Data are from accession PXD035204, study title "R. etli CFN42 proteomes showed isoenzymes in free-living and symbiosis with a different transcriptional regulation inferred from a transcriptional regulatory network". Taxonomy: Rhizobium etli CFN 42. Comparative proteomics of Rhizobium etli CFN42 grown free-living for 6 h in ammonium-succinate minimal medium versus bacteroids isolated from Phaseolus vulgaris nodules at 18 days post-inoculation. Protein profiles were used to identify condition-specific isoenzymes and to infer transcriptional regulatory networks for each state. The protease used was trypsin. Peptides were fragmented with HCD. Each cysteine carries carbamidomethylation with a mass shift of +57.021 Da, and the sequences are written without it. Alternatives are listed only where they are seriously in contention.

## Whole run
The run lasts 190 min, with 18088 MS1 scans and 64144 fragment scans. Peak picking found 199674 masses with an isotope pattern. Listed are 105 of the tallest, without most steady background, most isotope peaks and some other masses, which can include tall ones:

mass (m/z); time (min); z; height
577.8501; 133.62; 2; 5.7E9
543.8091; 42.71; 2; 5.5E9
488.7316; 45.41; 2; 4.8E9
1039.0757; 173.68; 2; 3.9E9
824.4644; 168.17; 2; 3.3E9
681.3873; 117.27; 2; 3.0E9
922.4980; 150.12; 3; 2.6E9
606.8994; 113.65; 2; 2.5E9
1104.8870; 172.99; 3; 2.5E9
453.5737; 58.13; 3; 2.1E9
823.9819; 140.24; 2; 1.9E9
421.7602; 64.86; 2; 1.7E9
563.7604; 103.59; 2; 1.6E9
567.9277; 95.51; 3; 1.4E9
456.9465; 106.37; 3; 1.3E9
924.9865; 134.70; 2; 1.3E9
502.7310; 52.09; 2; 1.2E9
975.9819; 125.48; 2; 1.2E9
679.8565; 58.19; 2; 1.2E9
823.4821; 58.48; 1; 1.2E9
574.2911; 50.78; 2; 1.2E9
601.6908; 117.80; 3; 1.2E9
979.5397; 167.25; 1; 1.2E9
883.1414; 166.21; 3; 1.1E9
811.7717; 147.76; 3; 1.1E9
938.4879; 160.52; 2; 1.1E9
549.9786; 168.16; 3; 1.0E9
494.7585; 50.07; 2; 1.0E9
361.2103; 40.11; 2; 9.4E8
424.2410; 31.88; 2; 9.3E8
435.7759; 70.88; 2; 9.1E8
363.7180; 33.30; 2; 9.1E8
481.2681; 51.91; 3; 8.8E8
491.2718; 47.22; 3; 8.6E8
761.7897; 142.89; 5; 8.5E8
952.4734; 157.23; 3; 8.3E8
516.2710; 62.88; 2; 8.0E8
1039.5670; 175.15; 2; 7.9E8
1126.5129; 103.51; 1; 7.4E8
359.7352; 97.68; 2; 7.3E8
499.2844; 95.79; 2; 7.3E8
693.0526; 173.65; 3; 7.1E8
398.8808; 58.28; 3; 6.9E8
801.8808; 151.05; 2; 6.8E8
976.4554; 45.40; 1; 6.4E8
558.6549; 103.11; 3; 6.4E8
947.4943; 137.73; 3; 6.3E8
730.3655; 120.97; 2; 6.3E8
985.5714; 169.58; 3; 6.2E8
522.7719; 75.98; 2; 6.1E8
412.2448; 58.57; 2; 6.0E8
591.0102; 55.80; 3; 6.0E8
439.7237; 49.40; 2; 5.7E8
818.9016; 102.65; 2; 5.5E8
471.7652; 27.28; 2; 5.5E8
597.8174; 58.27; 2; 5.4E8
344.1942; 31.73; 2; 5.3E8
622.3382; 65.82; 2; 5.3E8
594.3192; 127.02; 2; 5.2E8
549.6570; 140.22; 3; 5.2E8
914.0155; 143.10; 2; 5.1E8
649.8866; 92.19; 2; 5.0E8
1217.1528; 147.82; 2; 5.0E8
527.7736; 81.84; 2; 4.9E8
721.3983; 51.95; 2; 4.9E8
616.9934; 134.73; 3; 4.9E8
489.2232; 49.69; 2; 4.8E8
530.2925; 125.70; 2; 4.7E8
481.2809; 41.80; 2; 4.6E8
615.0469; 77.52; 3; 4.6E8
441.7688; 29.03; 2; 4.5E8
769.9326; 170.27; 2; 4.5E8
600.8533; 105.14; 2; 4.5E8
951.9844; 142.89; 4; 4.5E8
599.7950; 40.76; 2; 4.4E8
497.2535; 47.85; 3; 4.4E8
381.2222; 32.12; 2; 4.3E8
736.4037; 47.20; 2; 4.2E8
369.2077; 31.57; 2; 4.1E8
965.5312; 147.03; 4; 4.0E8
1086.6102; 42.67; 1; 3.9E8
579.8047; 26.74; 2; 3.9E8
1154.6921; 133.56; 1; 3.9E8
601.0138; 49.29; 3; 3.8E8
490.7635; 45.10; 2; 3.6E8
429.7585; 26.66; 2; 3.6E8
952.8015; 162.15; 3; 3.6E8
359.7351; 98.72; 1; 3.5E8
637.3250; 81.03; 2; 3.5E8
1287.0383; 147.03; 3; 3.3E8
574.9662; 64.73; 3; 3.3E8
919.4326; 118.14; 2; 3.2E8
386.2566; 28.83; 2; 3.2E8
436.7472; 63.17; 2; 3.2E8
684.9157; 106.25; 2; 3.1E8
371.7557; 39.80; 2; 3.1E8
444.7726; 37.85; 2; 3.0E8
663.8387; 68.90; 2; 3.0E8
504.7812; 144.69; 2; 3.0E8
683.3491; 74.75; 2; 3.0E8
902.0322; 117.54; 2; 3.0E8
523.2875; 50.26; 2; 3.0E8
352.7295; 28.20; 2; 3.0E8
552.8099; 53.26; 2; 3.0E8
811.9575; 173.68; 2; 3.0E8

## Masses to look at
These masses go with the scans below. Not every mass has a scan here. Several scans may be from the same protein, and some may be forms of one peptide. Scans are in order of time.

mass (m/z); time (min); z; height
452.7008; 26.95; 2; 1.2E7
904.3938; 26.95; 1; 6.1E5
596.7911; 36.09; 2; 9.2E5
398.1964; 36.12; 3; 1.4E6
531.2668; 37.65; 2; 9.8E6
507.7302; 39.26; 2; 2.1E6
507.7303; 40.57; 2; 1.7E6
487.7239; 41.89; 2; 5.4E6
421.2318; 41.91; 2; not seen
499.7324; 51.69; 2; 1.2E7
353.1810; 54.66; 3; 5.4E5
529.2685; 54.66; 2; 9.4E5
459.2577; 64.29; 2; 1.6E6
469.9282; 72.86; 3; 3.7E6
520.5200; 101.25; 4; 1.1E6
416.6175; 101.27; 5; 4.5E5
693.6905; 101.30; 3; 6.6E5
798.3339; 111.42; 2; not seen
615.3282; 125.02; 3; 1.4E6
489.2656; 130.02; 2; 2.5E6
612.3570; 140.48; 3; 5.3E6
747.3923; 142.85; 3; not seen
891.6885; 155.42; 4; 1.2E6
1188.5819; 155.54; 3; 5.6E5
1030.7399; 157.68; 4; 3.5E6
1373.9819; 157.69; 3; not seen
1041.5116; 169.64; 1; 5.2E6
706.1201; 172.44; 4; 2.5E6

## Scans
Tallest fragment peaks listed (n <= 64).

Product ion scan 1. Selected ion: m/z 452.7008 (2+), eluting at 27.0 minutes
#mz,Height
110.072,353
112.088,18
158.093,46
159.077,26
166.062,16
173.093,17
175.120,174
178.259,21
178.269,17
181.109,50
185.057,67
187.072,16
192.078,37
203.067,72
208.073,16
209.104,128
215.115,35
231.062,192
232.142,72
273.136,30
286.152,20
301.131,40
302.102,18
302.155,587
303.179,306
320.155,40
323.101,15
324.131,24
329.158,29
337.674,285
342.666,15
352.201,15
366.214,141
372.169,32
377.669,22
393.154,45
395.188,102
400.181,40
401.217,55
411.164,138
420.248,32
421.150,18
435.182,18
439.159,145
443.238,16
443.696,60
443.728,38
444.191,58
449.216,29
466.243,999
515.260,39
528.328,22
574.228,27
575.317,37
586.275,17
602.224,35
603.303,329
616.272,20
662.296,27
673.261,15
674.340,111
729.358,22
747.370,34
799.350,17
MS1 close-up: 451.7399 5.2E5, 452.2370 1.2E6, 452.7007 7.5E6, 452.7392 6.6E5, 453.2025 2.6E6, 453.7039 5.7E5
Best hit: DDAHYAGR
Conf.: almost certain, 99%
Protein: Alpha-galactoside ABC transporter, substrate-binding protein (agpA, Q2K083)
Annotated peaks:
| m/z | ion |
|---|---|
| 110.072 | immonium H |
| 112.088 | immonium R-NH3 |
| 158.093 | y1-NH3 |
| 159.077 | int. DA-CO |
| 175.120 | y1 |
| 181.109 | int. AH-CO |
| 187.072 | int. DA |
| 203.067 | a2 |
| 209.104 | int. AH |
| 215.115 | y2-NH3 |
| 231.062 | b2 |
| 232.142 | y2 |
| 273.136 | int. HY-CO |
| 286.152 | y3-NH3 |
| 301.131 | int. HY |
| 302.102 | b3 |
| 302.155 | y5++ |
| 303.179 | y3 |
| 324.131 | int. DAH |
| 329.158 | y6-NH3++ |
| 337.674 | y6++ |
| 372.169 | int. AHY |
| 395.188 | y7++ |
| 411.164 | a4 |
| 421.150 | b4-H2O |
| 439.159 | b4 |
| 443.696 | p-H2O++ |
| 444.191 | p-NH3++ |
| 449.216 | y4-NH3 |
| 466.243 | y4 |
| 574.228 | a5 |
| 586.275 | y5-NH3 |
| 602.224 | b5 |
| 603.303 | y5 |
| 673.261 | b6 |
| 674.340 | y6 |
Likely also present: RGDGETIR (2+, m/z 452.24): y5 575.317, b6 616.272, b7 729.358, y7 747.370

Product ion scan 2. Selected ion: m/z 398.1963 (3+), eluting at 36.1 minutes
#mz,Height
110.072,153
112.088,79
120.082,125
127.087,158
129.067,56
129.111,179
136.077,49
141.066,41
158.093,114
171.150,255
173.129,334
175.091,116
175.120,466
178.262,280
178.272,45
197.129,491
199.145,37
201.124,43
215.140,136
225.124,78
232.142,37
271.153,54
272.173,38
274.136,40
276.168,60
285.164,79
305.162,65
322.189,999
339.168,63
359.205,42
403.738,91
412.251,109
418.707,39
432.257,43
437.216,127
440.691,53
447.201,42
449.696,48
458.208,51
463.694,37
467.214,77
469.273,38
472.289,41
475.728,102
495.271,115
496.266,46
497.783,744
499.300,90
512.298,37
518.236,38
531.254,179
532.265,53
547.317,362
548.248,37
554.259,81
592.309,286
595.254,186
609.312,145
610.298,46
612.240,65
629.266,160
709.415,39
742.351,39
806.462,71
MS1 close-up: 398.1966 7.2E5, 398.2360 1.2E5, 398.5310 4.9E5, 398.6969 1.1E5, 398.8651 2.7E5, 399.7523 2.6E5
Best hit: ELNRNEDFR
Conf.: almost certain, 99%
Protein: Alpha-galactoside ABC transporter, substrate-binding protein (agpA, Q2K083)
Annotated peaks:
| m/z | ion |
|---|---|
| 112.088 | immonium R-NH3 |
| 120.082 | immonium F |
| 158.093 | y1-NH3 |
| 175.120 | y1 |
| 215.140 | a2 |
| 225.124 | b2-H2O |
| 305.162 | y2-NH3 |
| 322.189 | y2 |
| 339.168 | b3-H2O |
| 418.707 | y6++ |
| 437.216 | y3 |
| 467.214 | y7-NH3++ |
| 475.728 | y7++ |
| 495.271 | b4-H2O |
| 532.265 | y8++ |
| 548.248 | y4-H2O |
| 609.312 | b5-H2O |
| 610.298 | b5-NH3 |

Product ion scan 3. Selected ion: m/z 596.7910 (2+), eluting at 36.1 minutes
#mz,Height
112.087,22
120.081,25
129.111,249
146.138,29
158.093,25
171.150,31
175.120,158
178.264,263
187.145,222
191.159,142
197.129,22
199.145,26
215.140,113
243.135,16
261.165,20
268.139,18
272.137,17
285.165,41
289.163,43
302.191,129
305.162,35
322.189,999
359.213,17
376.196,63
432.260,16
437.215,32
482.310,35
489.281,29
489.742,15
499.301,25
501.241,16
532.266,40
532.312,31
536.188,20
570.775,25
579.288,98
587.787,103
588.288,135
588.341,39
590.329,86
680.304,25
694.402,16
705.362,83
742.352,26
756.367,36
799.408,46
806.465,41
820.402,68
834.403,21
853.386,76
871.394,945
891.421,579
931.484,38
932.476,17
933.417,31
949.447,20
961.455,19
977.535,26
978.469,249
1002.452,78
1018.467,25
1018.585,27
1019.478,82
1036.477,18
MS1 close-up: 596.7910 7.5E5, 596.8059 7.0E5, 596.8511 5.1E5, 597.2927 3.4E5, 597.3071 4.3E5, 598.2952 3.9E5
Same neutral mass as scan 2, in a different charge state and at about the same time. Recurring here: that scan's y1, y2, y3 and y8++.
Best hit: ELNRNEDFR
Conf.: almost certain, 99%
Protein: Alpha-galactoside ABC transporter, substrate-binding protein (agpA, Q2K083)
Annotated peaks:
| m/z | ion |
|---|---|
| 112.087 | immonium R-NH3 |
| 120.081 | immonium F |
| 158.093 | y1-NH3 |
| 175.120 | y1 |
| 215.140 | a2 |
| 243.135 | b2 |
| 305.162 | y2-NH3 |
| 322.189 | y2 |
| 437.215 | y3 |
| 532.266 | y8++ |
| 587.787 | p-H2O++ |
| 588.288 | p-H2O++ 13C |
| 680.304 | y5 |
| 756.367 | b6 |
| 853.386 | b7-H2O |
| 871.394 | b7 |
| 933.417 | y7-NH3 |
| 1018.467 | b8 |

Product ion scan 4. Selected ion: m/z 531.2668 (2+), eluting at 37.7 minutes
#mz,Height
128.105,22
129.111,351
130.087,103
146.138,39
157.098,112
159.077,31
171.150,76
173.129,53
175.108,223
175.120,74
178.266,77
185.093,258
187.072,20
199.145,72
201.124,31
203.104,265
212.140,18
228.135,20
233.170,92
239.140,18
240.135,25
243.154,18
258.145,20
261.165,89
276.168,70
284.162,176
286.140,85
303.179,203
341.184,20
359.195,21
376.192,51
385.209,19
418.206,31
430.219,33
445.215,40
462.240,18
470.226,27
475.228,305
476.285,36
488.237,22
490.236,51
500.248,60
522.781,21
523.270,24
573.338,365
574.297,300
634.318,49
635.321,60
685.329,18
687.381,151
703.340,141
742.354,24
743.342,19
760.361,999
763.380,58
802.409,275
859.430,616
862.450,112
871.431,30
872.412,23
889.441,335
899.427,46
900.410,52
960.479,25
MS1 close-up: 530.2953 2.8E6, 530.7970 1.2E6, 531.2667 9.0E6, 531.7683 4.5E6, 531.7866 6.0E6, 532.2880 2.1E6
Best hit: TTVGEVGDGAR
Conf.: almost certain, 99%
Protein: Probable alpha-glucosidase protein (RHE_CH03095, Q2K5M5)
Annotated peaks:
| m/z | ion |
|---|---|
| 157.098 | int. VG |
| 159.077 | int. GE-CO |
| 173.129 | int. TV-CO |
| 175.108 | a2 |
| 175.120 | y1 |
| 185.093 | b2-H2O |
| 187.072 | int. GE |
| 201.124 | int. TV |
| 203.104 | b2 |
| 240.135 | int. TVG-H2O |
| 258.145 | int. TVG |
| 284.162 | b3-H2O |
| 286.140 | int. VGE |
| 303.179 | y3 |
| 341.184 | b4-H2O |
| 359.195 | b4 |
| 385.209 | int. VGEV |
| 418.206 | y4 |
| 430.219 | y9++ |
| 470.226 | b5-H2O |
| 475.228 | y5 |
| 488.237 | b5 |
| 574.297 | y6 |
| 685.329 | y7-H2O |
| 703.340 | y7 |
| 742.354 | y8-H2O |
| 743.342 | y8-NH3 |
| 760.361 | y8 |
| 859.430 | y9 |
| 960.479 | y10 |

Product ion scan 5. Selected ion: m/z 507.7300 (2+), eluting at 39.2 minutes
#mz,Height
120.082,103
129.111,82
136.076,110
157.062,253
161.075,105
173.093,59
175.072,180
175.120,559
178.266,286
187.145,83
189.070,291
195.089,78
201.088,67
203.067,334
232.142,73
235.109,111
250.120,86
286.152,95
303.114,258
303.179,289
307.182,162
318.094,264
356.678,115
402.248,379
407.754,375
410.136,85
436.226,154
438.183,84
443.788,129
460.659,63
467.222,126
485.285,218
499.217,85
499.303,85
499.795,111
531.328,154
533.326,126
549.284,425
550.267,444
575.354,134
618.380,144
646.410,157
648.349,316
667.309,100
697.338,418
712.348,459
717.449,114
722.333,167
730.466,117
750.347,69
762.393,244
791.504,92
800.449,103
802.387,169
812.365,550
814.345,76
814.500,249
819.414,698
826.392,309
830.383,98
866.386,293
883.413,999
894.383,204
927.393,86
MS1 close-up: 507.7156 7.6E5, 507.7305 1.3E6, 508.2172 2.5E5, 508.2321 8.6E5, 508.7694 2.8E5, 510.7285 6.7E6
Best hit: MGNYM[+15.9949]VQR
Conf.: almost certain, 99%
Protein: Probable 6-phosphogluconate dehydrogenase protein (RHE_CH03488, Q2K4J2)
Annotated peaks:
| m/z | ion |
|---|---|
| 136.076 | immonium Y |
| 161.075 | a2 |
| 175.120 | y1 |
| 189.070 | b2 |
| 286.152 | y2-NH3 |
| 303.114 | b3 |
| 303.179 | y2 |
| 356.678 | y5++ |
| 402.248 | y3 |
| 485.285 | y4-CH4SO |
| 499.217 | p-NH3++ |
| 549.284 | y4 |
| 648.349 | y5-CH4SO |
| 712.348 | y5 |
| 762.393 | y6-CH4SO |
| 819.414 | y7-CH4SO |
| 826.392 | y6 |
| 866.386 | y7-NH3 |
| 883.413 | y7 |

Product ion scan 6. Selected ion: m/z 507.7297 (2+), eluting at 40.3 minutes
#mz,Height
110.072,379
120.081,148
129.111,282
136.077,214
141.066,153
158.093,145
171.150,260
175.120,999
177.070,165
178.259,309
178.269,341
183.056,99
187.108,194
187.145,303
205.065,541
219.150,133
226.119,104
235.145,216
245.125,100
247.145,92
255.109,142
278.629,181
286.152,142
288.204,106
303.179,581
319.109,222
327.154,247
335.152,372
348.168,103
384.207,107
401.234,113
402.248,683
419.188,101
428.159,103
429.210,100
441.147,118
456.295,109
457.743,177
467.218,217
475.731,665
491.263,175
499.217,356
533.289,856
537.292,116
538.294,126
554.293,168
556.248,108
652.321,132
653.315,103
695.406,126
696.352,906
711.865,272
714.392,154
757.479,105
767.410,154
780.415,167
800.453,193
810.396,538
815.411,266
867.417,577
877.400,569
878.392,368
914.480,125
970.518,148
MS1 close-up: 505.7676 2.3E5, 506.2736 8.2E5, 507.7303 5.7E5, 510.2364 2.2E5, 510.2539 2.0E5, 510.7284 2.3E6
The same precursor as scan 5. A modification may sit on another residue here, which would move the fragments between the two sites. Recurring here: scan 5's y1, y2 and y3.
Best hit: M[+15.9949]GNYMVQR
Conf.: almost certain, 99%
Protein: Probable 6-phosphogluconate dehydrogenase protein (RHE_CH03488, Q2K4J2)
Annotated peaks:
| m/z | ion |
|---|---|
| 136.077 | immonium Y |
| 141.066 | b2-CH4SO |
| 158.093 | y1-NH3 |
| 175.120 | y1 |
| 177.070 | a2 |
| 205.065 | b2 |
| 255.109 | b3-CH4SO |
| 286.152 | y2-NH3 |
| 303.179 | y2 |
| 319.109 | b3 |
| 402.248 | y3 |
| 475.731 | p-CH4SO++ |
| 499.217 | p-NH3++ |
| 533.289 | y4 |
| 696.352 | y5 |
| 810.396 | y6 |
| 867.417 | y7 |

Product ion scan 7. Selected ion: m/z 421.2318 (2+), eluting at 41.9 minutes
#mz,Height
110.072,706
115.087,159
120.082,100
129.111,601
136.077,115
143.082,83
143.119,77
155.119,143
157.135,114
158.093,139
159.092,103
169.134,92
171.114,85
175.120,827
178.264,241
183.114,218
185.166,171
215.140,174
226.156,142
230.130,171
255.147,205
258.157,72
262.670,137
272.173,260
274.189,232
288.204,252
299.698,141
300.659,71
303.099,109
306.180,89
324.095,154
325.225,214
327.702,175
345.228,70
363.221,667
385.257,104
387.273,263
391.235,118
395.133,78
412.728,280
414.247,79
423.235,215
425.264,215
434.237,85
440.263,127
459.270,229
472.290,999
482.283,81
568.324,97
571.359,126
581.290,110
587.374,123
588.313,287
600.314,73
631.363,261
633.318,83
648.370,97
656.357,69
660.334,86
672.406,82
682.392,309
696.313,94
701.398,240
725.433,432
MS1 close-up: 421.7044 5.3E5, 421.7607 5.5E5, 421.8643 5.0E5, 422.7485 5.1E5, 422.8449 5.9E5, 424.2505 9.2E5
Best hit: no confident match

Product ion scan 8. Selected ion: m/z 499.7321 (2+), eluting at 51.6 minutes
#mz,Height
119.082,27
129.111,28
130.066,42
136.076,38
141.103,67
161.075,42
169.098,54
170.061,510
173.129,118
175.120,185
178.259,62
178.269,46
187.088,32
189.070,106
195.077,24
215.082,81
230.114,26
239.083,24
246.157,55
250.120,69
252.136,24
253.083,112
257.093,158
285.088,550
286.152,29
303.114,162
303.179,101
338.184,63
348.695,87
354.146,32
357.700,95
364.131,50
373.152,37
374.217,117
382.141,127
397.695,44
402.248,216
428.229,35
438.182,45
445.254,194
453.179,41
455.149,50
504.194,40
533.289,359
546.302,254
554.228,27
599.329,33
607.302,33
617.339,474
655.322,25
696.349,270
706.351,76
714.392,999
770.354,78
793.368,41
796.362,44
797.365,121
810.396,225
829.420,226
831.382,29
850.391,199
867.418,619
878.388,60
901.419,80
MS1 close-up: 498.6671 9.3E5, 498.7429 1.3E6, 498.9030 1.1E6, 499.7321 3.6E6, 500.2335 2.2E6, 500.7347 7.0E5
Relative to scan 6, this peptide measures about 16.00 Da lighter. Recurring here: scan 6's y1, y2, y3, y4, y5, y6 and y7. Shifted by that mass: scan 6's b2 to 189.070, b3 to 303.114.
Best hit: MGNYMVQR
Conf.: almost certain, 99%
Protein: Probable 6-phosphogluconate dehydrogenase protein (RHE_CH03488, Q2K4J2)
Annotated peaks:
| m/z | ion |
|---|---|
| 136.076 | immonium Y |
| 161.075 | a2 |
| 175.120 | y1 |
| 189.070 | b2 |
| 286.152 | y2-NH3 |
| 303.114 | b3 |
| 303.179 | y2 |
| 402.248 | y3 |
| 533.289 | y4 |
| 696.349 | y5 |
| 793.368 | y6-NH3 |
| 810.396 | y6 |
| 850.391 | y7-NH3 |
| 867.418 | y7 |

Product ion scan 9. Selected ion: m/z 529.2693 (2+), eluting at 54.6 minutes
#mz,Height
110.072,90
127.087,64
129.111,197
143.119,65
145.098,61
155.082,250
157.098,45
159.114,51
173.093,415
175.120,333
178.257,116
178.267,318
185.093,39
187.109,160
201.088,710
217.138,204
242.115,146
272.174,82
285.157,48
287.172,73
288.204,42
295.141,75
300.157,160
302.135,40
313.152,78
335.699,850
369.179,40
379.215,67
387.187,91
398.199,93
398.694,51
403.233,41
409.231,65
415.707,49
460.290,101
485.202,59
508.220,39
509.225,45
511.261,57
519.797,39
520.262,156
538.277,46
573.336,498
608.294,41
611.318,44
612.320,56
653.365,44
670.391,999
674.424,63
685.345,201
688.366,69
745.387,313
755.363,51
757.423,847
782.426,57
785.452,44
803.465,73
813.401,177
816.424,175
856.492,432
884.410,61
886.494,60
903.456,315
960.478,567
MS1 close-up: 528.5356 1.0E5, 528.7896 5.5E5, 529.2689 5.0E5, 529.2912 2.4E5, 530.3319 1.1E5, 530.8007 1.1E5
Best hit: PGSAGDGLIDR
Conf.: almost certain, 99%
Protein: 4-hydroxy-tetrahydrodipicolinate reductase (dapB, Q2K721)
Annotated peaks:
| m/z | ion |
|---|---|
| 127.087 | a2 |
| 155.082 | b2 |
| 175.120 | y1 |
| 242.115 | b3 |
| 285.157 | a4 |
| 287.172 | y5++ |
| 295.141 | b4-H2O |
| 313.152 | b4 |
| 403.233 | y3 |
| 485.202 | b6 |
| 520.262 | p-H2O++ |
| 573.336 | y5 |
| 688.366 | y6 |
| 745.387 | y7 |
| 816.424 | y8 |
| 903.456 | y9 |
| 960.478 | y10 |

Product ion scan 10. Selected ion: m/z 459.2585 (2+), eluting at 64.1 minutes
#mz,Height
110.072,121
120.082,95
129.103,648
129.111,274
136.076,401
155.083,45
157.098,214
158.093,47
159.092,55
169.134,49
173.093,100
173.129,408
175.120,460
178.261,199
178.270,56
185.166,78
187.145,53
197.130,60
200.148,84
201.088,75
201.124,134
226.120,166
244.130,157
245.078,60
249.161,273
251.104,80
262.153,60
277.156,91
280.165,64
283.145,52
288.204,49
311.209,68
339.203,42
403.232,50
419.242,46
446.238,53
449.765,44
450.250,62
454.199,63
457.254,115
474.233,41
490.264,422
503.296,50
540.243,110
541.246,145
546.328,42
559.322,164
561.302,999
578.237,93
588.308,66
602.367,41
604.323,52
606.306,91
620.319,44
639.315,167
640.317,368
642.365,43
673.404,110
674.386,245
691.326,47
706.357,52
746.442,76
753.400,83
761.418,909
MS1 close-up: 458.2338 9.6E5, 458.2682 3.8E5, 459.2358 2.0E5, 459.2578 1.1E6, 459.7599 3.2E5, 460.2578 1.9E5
Best hit: GVSLASVER
Conf.: almost certain, 99%
Protein: 4-hydroxy-tetrahydrodipicolinate reductase (dapB, Q2K721)
Annotated peaks:
| m/z | ion |
|---|---|
| 129.103 | a2 |
| 157.098 | b2 |
| 158.093 | y1-NH3 |
| 173.129 | int. SL-CO |
| 175.120 | y1 |
| 201.124 | int. SL |
| 226.120 | b3-H2O |
| 244.130 | b3 |
| 339.203 | b4-H2O |
| 403.232 | y3 |
| 450.250 | p-H2O++ |
| 490.264 | y4 |
| 561.302 | y5 |
| 674.386 | y6 |
| 761.418 | y7 |

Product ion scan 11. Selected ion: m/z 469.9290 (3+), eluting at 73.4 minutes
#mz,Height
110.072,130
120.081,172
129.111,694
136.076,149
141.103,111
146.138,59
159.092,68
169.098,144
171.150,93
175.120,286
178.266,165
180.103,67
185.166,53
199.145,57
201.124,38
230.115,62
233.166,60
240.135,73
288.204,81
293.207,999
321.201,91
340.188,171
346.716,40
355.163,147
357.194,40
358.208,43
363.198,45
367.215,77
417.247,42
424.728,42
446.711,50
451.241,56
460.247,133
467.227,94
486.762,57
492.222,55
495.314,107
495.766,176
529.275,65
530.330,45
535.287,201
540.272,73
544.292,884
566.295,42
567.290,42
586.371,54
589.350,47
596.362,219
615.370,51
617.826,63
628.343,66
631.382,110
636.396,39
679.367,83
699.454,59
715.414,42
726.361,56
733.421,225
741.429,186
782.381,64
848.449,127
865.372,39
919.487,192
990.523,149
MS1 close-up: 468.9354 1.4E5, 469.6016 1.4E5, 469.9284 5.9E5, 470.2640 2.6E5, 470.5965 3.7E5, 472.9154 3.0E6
Best hit: not identified

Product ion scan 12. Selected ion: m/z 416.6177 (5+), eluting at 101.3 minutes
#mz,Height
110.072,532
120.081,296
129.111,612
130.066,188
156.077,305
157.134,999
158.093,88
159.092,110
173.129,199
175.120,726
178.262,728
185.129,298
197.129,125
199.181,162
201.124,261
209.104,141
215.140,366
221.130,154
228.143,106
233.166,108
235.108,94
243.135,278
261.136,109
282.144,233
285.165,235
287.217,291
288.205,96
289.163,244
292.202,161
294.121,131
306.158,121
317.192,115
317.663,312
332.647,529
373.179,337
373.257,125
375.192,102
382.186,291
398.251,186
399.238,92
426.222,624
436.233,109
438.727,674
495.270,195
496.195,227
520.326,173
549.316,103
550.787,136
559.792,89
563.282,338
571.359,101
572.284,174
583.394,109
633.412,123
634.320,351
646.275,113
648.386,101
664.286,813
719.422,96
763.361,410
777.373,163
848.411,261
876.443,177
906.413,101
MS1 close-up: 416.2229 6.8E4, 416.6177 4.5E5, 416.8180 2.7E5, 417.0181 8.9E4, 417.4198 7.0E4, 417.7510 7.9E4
Best hit: ALPAHGWDIEILEAHHNR
Conf.: almost certain, 99%
Protein: 4-hydroxy-tetrahydrodipicolinate reductase (dapB, Q2K721)
Annotated peaks:
| m/z | ion |
|---|---|
| 110.072 | immonium H |
| 157.134 | a2 |
| 158.093 | y1-NH3 |
| 159.092 | immonium W |
| 175.120 | y1 |
| 185.129 | b2 |
| 209.104 | int. AH |
| 215.140 | int. IE-CO |
| 243.135 | int. IE |
| 282.144 | y4++ |
| 289.163 | y2 |
| 306.158 | int. PAH |
| 317.663 | y5++ |
| 373.179 | y6-H2O++ |
| 382.186 | y6++ |
| 426.222 | y3 |
| 438.727 | y7++ |
| 495.270 | y8++ |
| 496.195 | int. HGWD |
| 550.787 | y9-H2O++ |
| 559.792 | y9++ |
| 563.282 | y4 |
| 634.320 | y5 |
| 664.286 | int. PAHGWD |
| 763.361 | y6 |
| 848.411 | b8 |
| 876.443 | y7 |

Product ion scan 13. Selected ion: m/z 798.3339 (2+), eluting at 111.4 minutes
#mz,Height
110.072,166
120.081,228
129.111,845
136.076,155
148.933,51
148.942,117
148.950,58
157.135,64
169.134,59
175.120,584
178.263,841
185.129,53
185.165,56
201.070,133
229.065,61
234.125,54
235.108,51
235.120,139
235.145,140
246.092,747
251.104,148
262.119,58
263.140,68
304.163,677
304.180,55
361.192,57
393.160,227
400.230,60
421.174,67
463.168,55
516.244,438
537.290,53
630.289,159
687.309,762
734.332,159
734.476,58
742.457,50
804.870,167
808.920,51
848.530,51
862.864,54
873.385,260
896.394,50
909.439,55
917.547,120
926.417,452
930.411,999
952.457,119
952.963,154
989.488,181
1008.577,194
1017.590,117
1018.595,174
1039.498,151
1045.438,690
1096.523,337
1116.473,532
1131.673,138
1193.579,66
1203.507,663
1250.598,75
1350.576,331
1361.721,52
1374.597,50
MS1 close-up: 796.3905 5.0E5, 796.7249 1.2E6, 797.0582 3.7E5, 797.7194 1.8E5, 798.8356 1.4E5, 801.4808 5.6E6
Best hit: MNFSAN[+0.9840]GWGNPDER
Conf.: almost certain, 99%
Protein: Alpha-galactoside ABC transporter, substrate-binding protein (agpA, Q2K083)
Annotated peaks:
| m/z | ion |
|---|---|
| 120.081 | immonium F |
| 175.120 | y1 |
| 229.065 | b2-NH3 |
| 234.125 | int. NF-CO |
| 235.108 | int. FS |
| 246.092 | b2 |
| 262.119 | int. NF |
| 304.163 | y2 |
| 393.160 | b3 |
| 421.174 | int. FSAN[+0.9840] |
| 463.168 | b4-NH3 |
| 516.244 | y4 |
| 630.289 | y5 |
| 687.309 | y6 |
| 873.385 | y7 |
| 930.411 | y8 |
| 1045.438 | y9 |
| 1116.473 | y10 |
| 1203.507 | y11 |
| 1350.576 | y12 |

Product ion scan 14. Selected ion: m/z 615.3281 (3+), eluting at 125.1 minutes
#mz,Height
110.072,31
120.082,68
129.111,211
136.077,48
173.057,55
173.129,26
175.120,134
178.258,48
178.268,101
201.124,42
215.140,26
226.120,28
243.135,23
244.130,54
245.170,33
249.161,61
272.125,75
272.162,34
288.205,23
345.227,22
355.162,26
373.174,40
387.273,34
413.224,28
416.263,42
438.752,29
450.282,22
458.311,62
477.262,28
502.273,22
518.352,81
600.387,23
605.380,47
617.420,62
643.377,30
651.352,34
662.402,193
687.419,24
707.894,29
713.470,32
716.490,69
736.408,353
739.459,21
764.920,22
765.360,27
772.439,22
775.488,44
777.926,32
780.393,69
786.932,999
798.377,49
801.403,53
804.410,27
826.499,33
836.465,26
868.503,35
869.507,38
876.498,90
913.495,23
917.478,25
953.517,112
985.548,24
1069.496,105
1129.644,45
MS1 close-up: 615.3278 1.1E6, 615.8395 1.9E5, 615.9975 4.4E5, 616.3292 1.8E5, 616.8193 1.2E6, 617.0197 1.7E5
Best hit: DGVTGERPAGEIGFAVLR
Conf.: almost certain, 99%
Protein: 4-hydroxy-tetrahydrodipicolinate reductase (dapB, Q2K721)
Annotated peaks:
| m/z | ion |
|---|---|
| 120.082 | immonium F |
| 173.057 | b2 |
| 173.129 | int. VT-CO |
| 175.120 | y1 |
| 201.124 | int. VT |
| 215.140 | int. EI-CO |
| 226.120 | int. PAG |
| 243.135 | int. EI |
| 244.130 | a3 |
| 272.125 | b3 |
| 288.205 | y2 |
| 355.162 | b4-H2O |
| 373.174 | b4 |
| 387.273 | y3 |
| 458.311 | y4 |
| 605.380 | y5 |
| 643.377 | y12++ |
| 662.402 | y6 |
| 707.894 | y13++ |
| 736.408 | y14++ |
| 775.488 | y7 |
| 777.926 | y15-H2O++ |
| 786.932 | y15++ |
| 836.465 | y16++ |
| 1069.496 | b11 |
| 1129.644 | y11 |

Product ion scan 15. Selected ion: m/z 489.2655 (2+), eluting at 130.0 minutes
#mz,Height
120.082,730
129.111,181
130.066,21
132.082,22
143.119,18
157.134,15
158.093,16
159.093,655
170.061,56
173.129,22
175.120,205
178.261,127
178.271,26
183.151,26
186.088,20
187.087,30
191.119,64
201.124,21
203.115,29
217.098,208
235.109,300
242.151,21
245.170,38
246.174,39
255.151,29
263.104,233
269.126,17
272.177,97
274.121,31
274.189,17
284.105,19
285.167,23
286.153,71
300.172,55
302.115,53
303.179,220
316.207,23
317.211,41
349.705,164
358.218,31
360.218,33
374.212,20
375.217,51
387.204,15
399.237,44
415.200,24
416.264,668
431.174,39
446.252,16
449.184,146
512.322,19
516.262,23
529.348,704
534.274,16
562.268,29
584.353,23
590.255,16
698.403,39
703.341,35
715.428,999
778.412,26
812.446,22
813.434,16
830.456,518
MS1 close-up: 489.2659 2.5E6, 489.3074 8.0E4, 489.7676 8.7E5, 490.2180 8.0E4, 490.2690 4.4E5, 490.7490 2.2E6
Best hit: FDWLIQR
Conf.: almost certain, 99%
Protein: Alpha-galactoside ABC transporter, substrate-binding protein (agpA, Q2K083)
Annotated peaks:
| m/z | ion |
|---|---|
| 120.082 | immonium F |
| 158.093 | y1-NH3 |
| 159.093 | immonium W |
| 175.120 | y1 |
| 235.109 | a2 |
| 242.151 | int. IQ |
| 263.104 | b2 |
| 272.177 | int. WL-CO |
| 274.121 | int. DW-CO |
| 285.167 | y2-H2O |
| 286.153 | y2-NH3 |
| 300.172 | int. WL |
| 302.115 | int. DW |
| 303.179 | y2 |
| 349.705 | y5-NH3++ |
| 358.218 | y5++ |
| 399.237 | y3-NH3 |
| 415.200 | int. DWL |
| 416.264 | y3 |
| 431.174 | b3-H2O |
| 449.184 | b3 |
| 512.322 | y4-NH3 |
| 529.348 | y4 |
| 534.274 | a4 |
| 562.268 | b4 |
| 698.403 | y5-NH3 |
| 715.428 | y5 |
| 812.446 | y6-H2O |
| 813.434 | y6-NH3 |
| 830.456 | y6 |

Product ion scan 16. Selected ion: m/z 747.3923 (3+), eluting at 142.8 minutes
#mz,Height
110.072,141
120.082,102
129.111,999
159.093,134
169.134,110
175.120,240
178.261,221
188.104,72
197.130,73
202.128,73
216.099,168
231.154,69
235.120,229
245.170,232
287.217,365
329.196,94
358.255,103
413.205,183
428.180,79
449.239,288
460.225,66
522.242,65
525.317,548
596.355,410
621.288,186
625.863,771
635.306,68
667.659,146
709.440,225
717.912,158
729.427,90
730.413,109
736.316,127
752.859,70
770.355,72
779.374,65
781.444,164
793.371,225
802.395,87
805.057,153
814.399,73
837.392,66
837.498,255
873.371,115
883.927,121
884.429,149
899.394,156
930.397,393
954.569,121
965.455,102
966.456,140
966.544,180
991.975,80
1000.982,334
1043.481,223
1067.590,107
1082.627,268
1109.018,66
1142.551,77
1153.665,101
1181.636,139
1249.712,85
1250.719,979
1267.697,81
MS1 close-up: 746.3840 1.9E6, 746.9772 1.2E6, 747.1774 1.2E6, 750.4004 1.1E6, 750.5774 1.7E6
Best hit: NTTELSSVVQNTEQLAPVGPR
Conf.: almost certain, 99%
Protein: Alpha-galactoside ABC transporter, substrate-binding protein (agpA, Q2K083)
Annotated peaks:
| m/z | ion |
|---|---|
| 175.120 | y1 |
| 188.104 | a2 |
| 216.099 | b2 |
| 329.196 | y3 |
| 428.180 | b4-H2O |
| 525.317 | y5 |
| 596.355 | y6 |
| 709.440 | y7 |
| 814.399 | b8-H2O |
| 837.498 | y8 |
| 966.544 | y9 |
| 1067.590 | y10 |
| 1181.636 | y11 |

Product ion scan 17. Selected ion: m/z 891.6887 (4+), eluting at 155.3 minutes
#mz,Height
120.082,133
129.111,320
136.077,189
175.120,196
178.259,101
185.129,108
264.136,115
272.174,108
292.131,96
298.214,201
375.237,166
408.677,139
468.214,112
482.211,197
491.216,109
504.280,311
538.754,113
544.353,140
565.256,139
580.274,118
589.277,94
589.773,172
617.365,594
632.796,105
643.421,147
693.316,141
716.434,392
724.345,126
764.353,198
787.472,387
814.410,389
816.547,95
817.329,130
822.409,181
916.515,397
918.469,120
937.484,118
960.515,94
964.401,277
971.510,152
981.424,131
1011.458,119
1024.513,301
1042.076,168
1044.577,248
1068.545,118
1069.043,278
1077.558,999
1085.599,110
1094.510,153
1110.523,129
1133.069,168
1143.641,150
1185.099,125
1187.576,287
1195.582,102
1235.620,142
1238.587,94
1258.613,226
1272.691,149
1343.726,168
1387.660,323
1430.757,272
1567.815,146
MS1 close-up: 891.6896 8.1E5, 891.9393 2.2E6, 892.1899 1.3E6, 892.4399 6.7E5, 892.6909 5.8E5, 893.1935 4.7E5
Best hit: QYYQHNFLTSQPDLNFHSAEVQEAVLETVR
Conf.: almost certain, 99%
Protein: Probable alpha-glucosidase protein (RHE_CH03095, Q2K5M5)
Annotated peaks:
| m/z | ion |
|---|---|
| 120.082 | immonium F |
| 136.077 | immonium Y |
| 175.120 | y1 |
| 264.136 | a2 |
| 292.131 | b2 |
| 375.237 | y3 |
| 408.677 | b6-H2O++ |
| 482.211 | b7-H2O++ |
| 491.216 | b7++ |
| 504.280 | y4 |
| 538.754 | b8-H2O++ |
| 589.277 | b9-H2O++ |
| 589.773 | b9-NH3++ |
| 617.365 | y5 |
| 632.796 | b10-H2O++ |
| 716.434 | y6 |
| 724.345 | int. PDLNFH |
| 787.472 | y7 |
| 817.329 | b6-NH3 |
| 916.515 | y8 |
| 964.401 | b7-NH3 |
| 971.510 | y17++ |
| 981.424 | b7 |
| 1044.577 | y9 |
| 1068.545 | y19-H2O++ |
| 1069.043 | y19-NH3++ |
| 1077.558 | y19++ |
| 1094.510 | b8 |
| 1133.069 | y20-NH3++ |
| 1143.641 | y10 |
| 1185.099 | y21++ |
| 1235.620 | y22++ |
| 1272.691 | y11 |
| 1343.726 | y12 |
| 1430.757 | y13 |
| 1567.815 | y14 |

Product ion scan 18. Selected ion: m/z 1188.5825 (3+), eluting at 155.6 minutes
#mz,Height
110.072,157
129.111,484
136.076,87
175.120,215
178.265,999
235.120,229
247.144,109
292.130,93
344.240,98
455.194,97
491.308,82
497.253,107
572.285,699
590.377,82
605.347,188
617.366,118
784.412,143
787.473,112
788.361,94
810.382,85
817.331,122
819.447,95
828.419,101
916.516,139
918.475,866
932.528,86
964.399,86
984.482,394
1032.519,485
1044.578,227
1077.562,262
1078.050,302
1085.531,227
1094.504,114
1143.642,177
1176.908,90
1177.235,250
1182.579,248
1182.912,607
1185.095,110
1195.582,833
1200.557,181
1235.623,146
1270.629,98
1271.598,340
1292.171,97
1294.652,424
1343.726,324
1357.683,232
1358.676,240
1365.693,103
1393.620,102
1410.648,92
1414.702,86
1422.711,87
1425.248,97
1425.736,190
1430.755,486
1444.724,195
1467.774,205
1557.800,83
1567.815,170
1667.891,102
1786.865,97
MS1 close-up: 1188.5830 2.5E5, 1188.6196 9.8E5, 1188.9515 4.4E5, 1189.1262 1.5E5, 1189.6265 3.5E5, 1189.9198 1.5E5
Same neutral mass as scan 17, at another charge and at about the same time. The peaks in common include that scan's y9, y10, y12, y13, y14, y19++, y21++ and y22++.
Best hit: QYYQHNFLTSQPDLNFHSAEVQEAVLETVR
Conf.: almost certain, 99%
Protein: Probable alpha-glucosidase protein (RHE_CH03095, Q2K5M5)
Annotated peaks:
| m/z | ion |
|---|---|
| 110.072 | immonium H |
| 136.076 | immonium Y |
| 175.120 | y1 |
| 292.130 | b2 |
| 455.194 | b3 |
| 617.366 | y5 |
| 784.412 | y14++ |
| 787.473 | y7 |
| 817.331 | b6-NH3 |
| 916.516 | y8 |
| 964.399 | b7-NH3 |
| 1044.578 | y9 |
| 1077.562 | y19++ |
| 1094.504 | b8 |
| 1143.642 | y10 |
| 1182.579 | p-H2O+++ |
| 1182.912 | p-NH3+++ |
| 1185.095 | y21++ |
| 1235.623 | y22++ |
| 1292.171 | y23++ |
| 1343.726 | y12 |
| 1365.693 | y24++ |
| 1393.620 | b11-NH3 |
| 1410.648 | b11 |
| 1422.711 | y25++ |
| 1430.755 | y13 |
| 1567.815 | y14 |

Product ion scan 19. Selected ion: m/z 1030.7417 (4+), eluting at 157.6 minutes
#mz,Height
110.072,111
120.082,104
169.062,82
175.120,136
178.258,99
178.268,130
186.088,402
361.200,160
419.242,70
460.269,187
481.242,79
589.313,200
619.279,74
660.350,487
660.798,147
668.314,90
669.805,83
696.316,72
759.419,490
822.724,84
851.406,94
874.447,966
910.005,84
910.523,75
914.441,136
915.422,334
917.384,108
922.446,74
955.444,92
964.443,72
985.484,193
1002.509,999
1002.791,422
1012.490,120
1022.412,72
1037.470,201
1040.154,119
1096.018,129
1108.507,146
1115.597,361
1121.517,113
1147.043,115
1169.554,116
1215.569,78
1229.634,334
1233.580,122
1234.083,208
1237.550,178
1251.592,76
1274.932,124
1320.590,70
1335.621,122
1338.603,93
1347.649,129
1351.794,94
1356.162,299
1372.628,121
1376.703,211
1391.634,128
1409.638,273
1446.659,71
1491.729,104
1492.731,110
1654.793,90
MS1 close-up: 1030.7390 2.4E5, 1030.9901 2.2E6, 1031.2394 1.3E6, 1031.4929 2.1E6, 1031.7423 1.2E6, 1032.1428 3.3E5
Best hit: ANIGAASHEADAETAPLAHPEHFQYDFNLQDVAEVWR
Conf.: almost certain, 99%
Protein: Probable 6-phosphogluconate dehydrogenase protein (RHE_CH03488, Q2K4J2)
Annotated peaks:
| m/z | ion |
|---|---|
| 110.072 | immonium H |
| 120.082 | immonium F |
| 169.062 | b2-NH3 |
| 175.120 | y1 |
| 186.088 | b2 |
| 361.200 | y2 |
| 419.242 | int. PLAH |
| 460.269 | y3 |
| 481.242 | b6-NH3 |
| 589.313 | y4 |
| 619.279 | b13++ |
| 660.350 | y5 |
| 660.798 | b14-H2O++ |
| 669.805 | b14++ |
| 696.316 | b15-H2O++ |
| 759.419 | y6 |
| 822.724 | b24+++ |
| 851.406 | b9 |
| 874.447 | y7 |
| 914.441 | b19++ |
| 915.422 | b26+++ |
| 922.446 | b10 |
| 964.443 | b27+++ |
| 985.484 | y8-NH3 |
| 1002.509 | y8 |
| 1037.470 | b11 |
| 1040.154 | b29+++ |
| 1096.018 | b22++ |
| 1108.507 | b12 |
| 1115.597 | y9 |
| 1147.043 | y18++ |
| 1169.554 | b23++ |
| 1215.569 | y19++ |
| 1229.634 | y10 |
| 1233.580 | b24++ |
| 1234.083 | b24++ 13C |
| 1237.550 | b13 |
| 1320.590 | b14-H2O |
| 1338.603 | b14 |
| 1347.649 | y22-NH3++ |
| 1356.162 | y22++ |
| 1372.628 | b26++ |
| 1376.703 | y11 |
| 1391.634 | b15-H2O |
| 1409.638 | b15 |
| 1491.729 | y12 |
| 1492.731 | y12 13C |
| 1654.793 | y13 |

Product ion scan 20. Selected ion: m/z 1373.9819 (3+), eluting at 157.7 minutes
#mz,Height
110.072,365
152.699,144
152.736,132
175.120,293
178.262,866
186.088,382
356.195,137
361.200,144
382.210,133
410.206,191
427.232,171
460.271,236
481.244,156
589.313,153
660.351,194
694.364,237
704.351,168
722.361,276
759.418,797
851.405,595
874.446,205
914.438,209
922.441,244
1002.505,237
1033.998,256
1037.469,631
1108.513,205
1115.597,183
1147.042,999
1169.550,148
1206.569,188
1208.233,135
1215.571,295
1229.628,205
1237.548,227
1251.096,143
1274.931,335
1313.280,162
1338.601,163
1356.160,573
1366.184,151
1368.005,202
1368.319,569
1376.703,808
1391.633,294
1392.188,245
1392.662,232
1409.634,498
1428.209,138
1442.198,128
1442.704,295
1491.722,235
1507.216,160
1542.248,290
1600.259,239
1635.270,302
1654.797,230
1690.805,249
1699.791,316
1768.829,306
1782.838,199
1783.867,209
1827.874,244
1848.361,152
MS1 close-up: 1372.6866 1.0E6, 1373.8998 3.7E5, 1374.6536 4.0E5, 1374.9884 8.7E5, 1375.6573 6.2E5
Same neutral mass as scan 19, at another charge and at about the same time. The peaks in common include that scan's y9, y10, y11, y12, y13, y18++, y19++ and y22++.
Best hit: ANIGAASHEADAETAPLAHPEHFQYDFNLQDVAEVWR
Conf.: almost certain, 99%
Protein: Probable 6-phosphogluconate dehydrogenase protein (RHE_CH03488, Q2K4J2)
Annotated peaks:
| m/z | ion |
|---|---|
| 110.072 | immonium H |
| 175.120 | y1 |
| 186.088 | b2 |
| 356.195 | b4 |
| 361.200 | y2 |
| 410.206 | b5-NH3 |
| 427.232 | b5 |
| 460.271 | y3 |
| 481.244 | b6-NH3 |
| 589.313 | y4 |
| 660.351 | y5 |
| 694.364 | a8 |
| 704.351 | b8-H2O |
| 722.361 | b8 |
| 759.418 | y6 |
| 851.405 | b9 |
| 874.446 | y7 |
| 914.438 | b19++ |
| 922.441 | b10 |
| 1002.505 | y8 |
| 1033.998 | y16++ |
| 1037.469 | b11 |
| 1108.513 | b12 |
| 1115.597 | y9 |
| 1147.042 | y18++ |
| 1169.550 | b23++ |
| 1206.569 | y19-H2O++ |
| 1215.571 | y19++ |
| 1229.628 | y10 |
| 1237.548 | b13 |
| 1251.096 | y20++ |
| 1338.601 | b14 |
| 1356.160 | y22++ |
| 1368.319 | p-NH3+++ |
| 1376.703 | y11 |
| 1391.633 | b15-H2O |
| 1409.634 | b15 |
| 1442.198 | y24++ |
| 1442.704 | y24++ 13C |
| 1491.722 | y12 |
| 1542.248 | y26++ |
| 1635.270 | y28++ |
| 1654.797 | y13 |
| 1690.805 | b18 |
| 1699.791 | y29++ |
| 1782.838 | y14 |
| 1827.874 | b19 |

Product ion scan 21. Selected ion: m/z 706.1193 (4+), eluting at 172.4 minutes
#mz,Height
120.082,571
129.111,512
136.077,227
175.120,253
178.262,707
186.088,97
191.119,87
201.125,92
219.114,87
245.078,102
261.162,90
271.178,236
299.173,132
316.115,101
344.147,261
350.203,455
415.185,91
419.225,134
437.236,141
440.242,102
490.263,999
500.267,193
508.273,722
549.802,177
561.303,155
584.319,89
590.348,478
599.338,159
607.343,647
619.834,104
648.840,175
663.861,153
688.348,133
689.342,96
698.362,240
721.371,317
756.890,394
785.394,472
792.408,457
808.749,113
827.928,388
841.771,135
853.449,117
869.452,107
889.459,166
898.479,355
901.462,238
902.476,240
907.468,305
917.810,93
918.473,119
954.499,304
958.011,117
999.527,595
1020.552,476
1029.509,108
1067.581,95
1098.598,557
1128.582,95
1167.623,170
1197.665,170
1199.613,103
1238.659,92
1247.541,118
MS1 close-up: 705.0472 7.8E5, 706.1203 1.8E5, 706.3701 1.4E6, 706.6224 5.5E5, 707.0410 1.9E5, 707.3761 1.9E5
Best hit: AGGLVGEHSVLFAAADEVVTLSHSALDR
Conf.: almost certain, 99%
Protein: 4-hydroxy-tetrahydrodipicolinate reductase (dapB, Q2K721)
Annotated peaks:
| m/z | ion |
|---|---|
| 120.082 | immonium F |
| 175.120 | y1 |
| 186.088 | b3 |
| 191.119 | int. FA-CO |
| 201.125 | int. VT |
| 219.114 | int. FA |
| 245.078 | int. DE |
| 261.162 | int. LF |
| 271.178 | a4 |
| 299.173 | b4 |
| 316.115 | int. ADE |
| 344.147 | int. DEV |
| 415.185 | int. ADEV |
| 500.267 | y9++ |
| 549.802 | y10++ |
| 561.303 | y5 |
| 584.319 | b12++ |
| 599.338 | y11++ |
| 619.834 | b13++ |
| 663.861 | y12++ |
| 698.362 | y6 |
| 721.371 | b8 |
| 756.890 | y14++ |
| 785.394 | y7 |
| 792.408 | y15++ |
| 808.749 | y23+++ |
| 827.928 | y16++ |
| 841.771 | y24+++ |
| 889.459 | b10-H2O |
| 898.479 | y8 |
| 901.462 | y17++ |
| 907.468 | b10 |
| 958.011 | y18++ |
| 999.527 | y9 |
| 1020.552 | b11 |
| 1098.598 | y10 |
| 1167.623 | b12 |
| 1197.665 | y11 |
| 1238.659 | b13 |

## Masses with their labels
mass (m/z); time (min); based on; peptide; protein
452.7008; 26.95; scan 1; DDAHYAGR; agpA
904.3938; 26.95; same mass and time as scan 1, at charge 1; DDAHYAGR; agpA
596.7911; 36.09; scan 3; ELNRNEDFR; agpA
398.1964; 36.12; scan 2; ELNRNEDFR; agpA
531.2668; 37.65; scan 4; TTVGEVGDGAR; Probable alpha-glucosidase protein (Q2K5M5)
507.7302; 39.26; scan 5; MGNYM[+15.9949]VQR; Probable 6-phosphogluconate dehydrogenase protein (Q2K4J2)
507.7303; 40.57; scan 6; M[+15.9949]GNYMVQR; Probable 6-phosphogluconate dehydrogenase protein (Q2K4J2)
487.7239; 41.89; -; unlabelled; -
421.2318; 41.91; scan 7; unlabelled; -
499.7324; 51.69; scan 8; MGNYMVQR; Probable 6-phosphogluconate dehydrogenase protein (Q2K4J2)
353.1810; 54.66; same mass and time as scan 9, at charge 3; PGSAGDGLIDR; dapB
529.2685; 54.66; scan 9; PGSAGDGLIDR; dapB
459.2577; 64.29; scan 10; GVSLASVER; dapB
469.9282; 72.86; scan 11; unlabelled; -
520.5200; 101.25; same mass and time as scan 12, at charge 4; ALPAHGWDIEILEAHHNR; dapB
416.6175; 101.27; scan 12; ALPAHGWDIEILEAHHNR; dapB
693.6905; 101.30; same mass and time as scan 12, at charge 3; ALPAHGWDIEILEAHHNR; dapB
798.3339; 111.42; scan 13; MNFSAN[+0.9840]GWGNPDER; agpA
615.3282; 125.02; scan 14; DGVTGERPAGEIGFAVLR; dapB
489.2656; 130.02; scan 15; FDWLIQR; agpA
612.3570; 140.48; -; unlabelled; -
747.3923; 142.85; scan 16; NTTELSSVVQNTEQLAPVGPR; agpA
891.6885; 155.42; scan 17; QYYQHNFLTSQPDLNFHSAEVQEAVLETVR; Probable alpha-glucosidase protein (Q2K5M5)
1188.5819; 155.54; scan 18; QYYQHNFLTSQPDLNFHSAEVQEAVLETVR; Probable alpha-glucosidase protein (Q2K5M5)
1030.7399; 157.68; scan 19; ANIGAASHEADAETAPLAHPEHFQYDFNLQDVAEVWR; Probable 6-phosphogluconate dehydrogenase protein (Q2K4J2)
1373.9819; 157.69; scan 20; ANIGAASHEADAETAPLAHPEHFQYDFNLQDVAEVWR; Probable 6-phosphogluconate dehydrogenase protein (Q2K4J2)
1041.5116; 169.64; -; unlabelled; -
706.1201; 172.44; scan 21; AGGLVGEHSVLFAAADEVVTLSHSALDR; dapB

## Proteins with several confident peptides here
- Scans 1, 2, 3, 13, 15 and 16: 5 peptides of Alpha-galactoside ABC transporter, substrate-binding protein (agpA, Q2K083). These scans cover residues 386-399, 405-413 and 536-571 of its 694 residues.
- Scans 4, 17 and 18: 2 peptides of Probable alpha-glucosidase protein (RHE_CH03095, Q2K5M5). These scans cover residues 164-193 and 272-282 of its 573 residues.
- Scans 5, 6, 8, 19 and 20: 2 peptides of Probable 6-phosphogluconate dehydrogenase protein (RHE_CH03488, Q2K4J2). These scans cover residues 11-18 and 215-251 of its 343 residues.
- Scans 9, 10, 12, 14 and 21: 5 peptides of 4-hydroxy-tetrahydrodipicolinate reductase (dapB, Q2K721). These scans cover residues 24-34, 115-132, 153-161 and 165-210 of its 248 residues.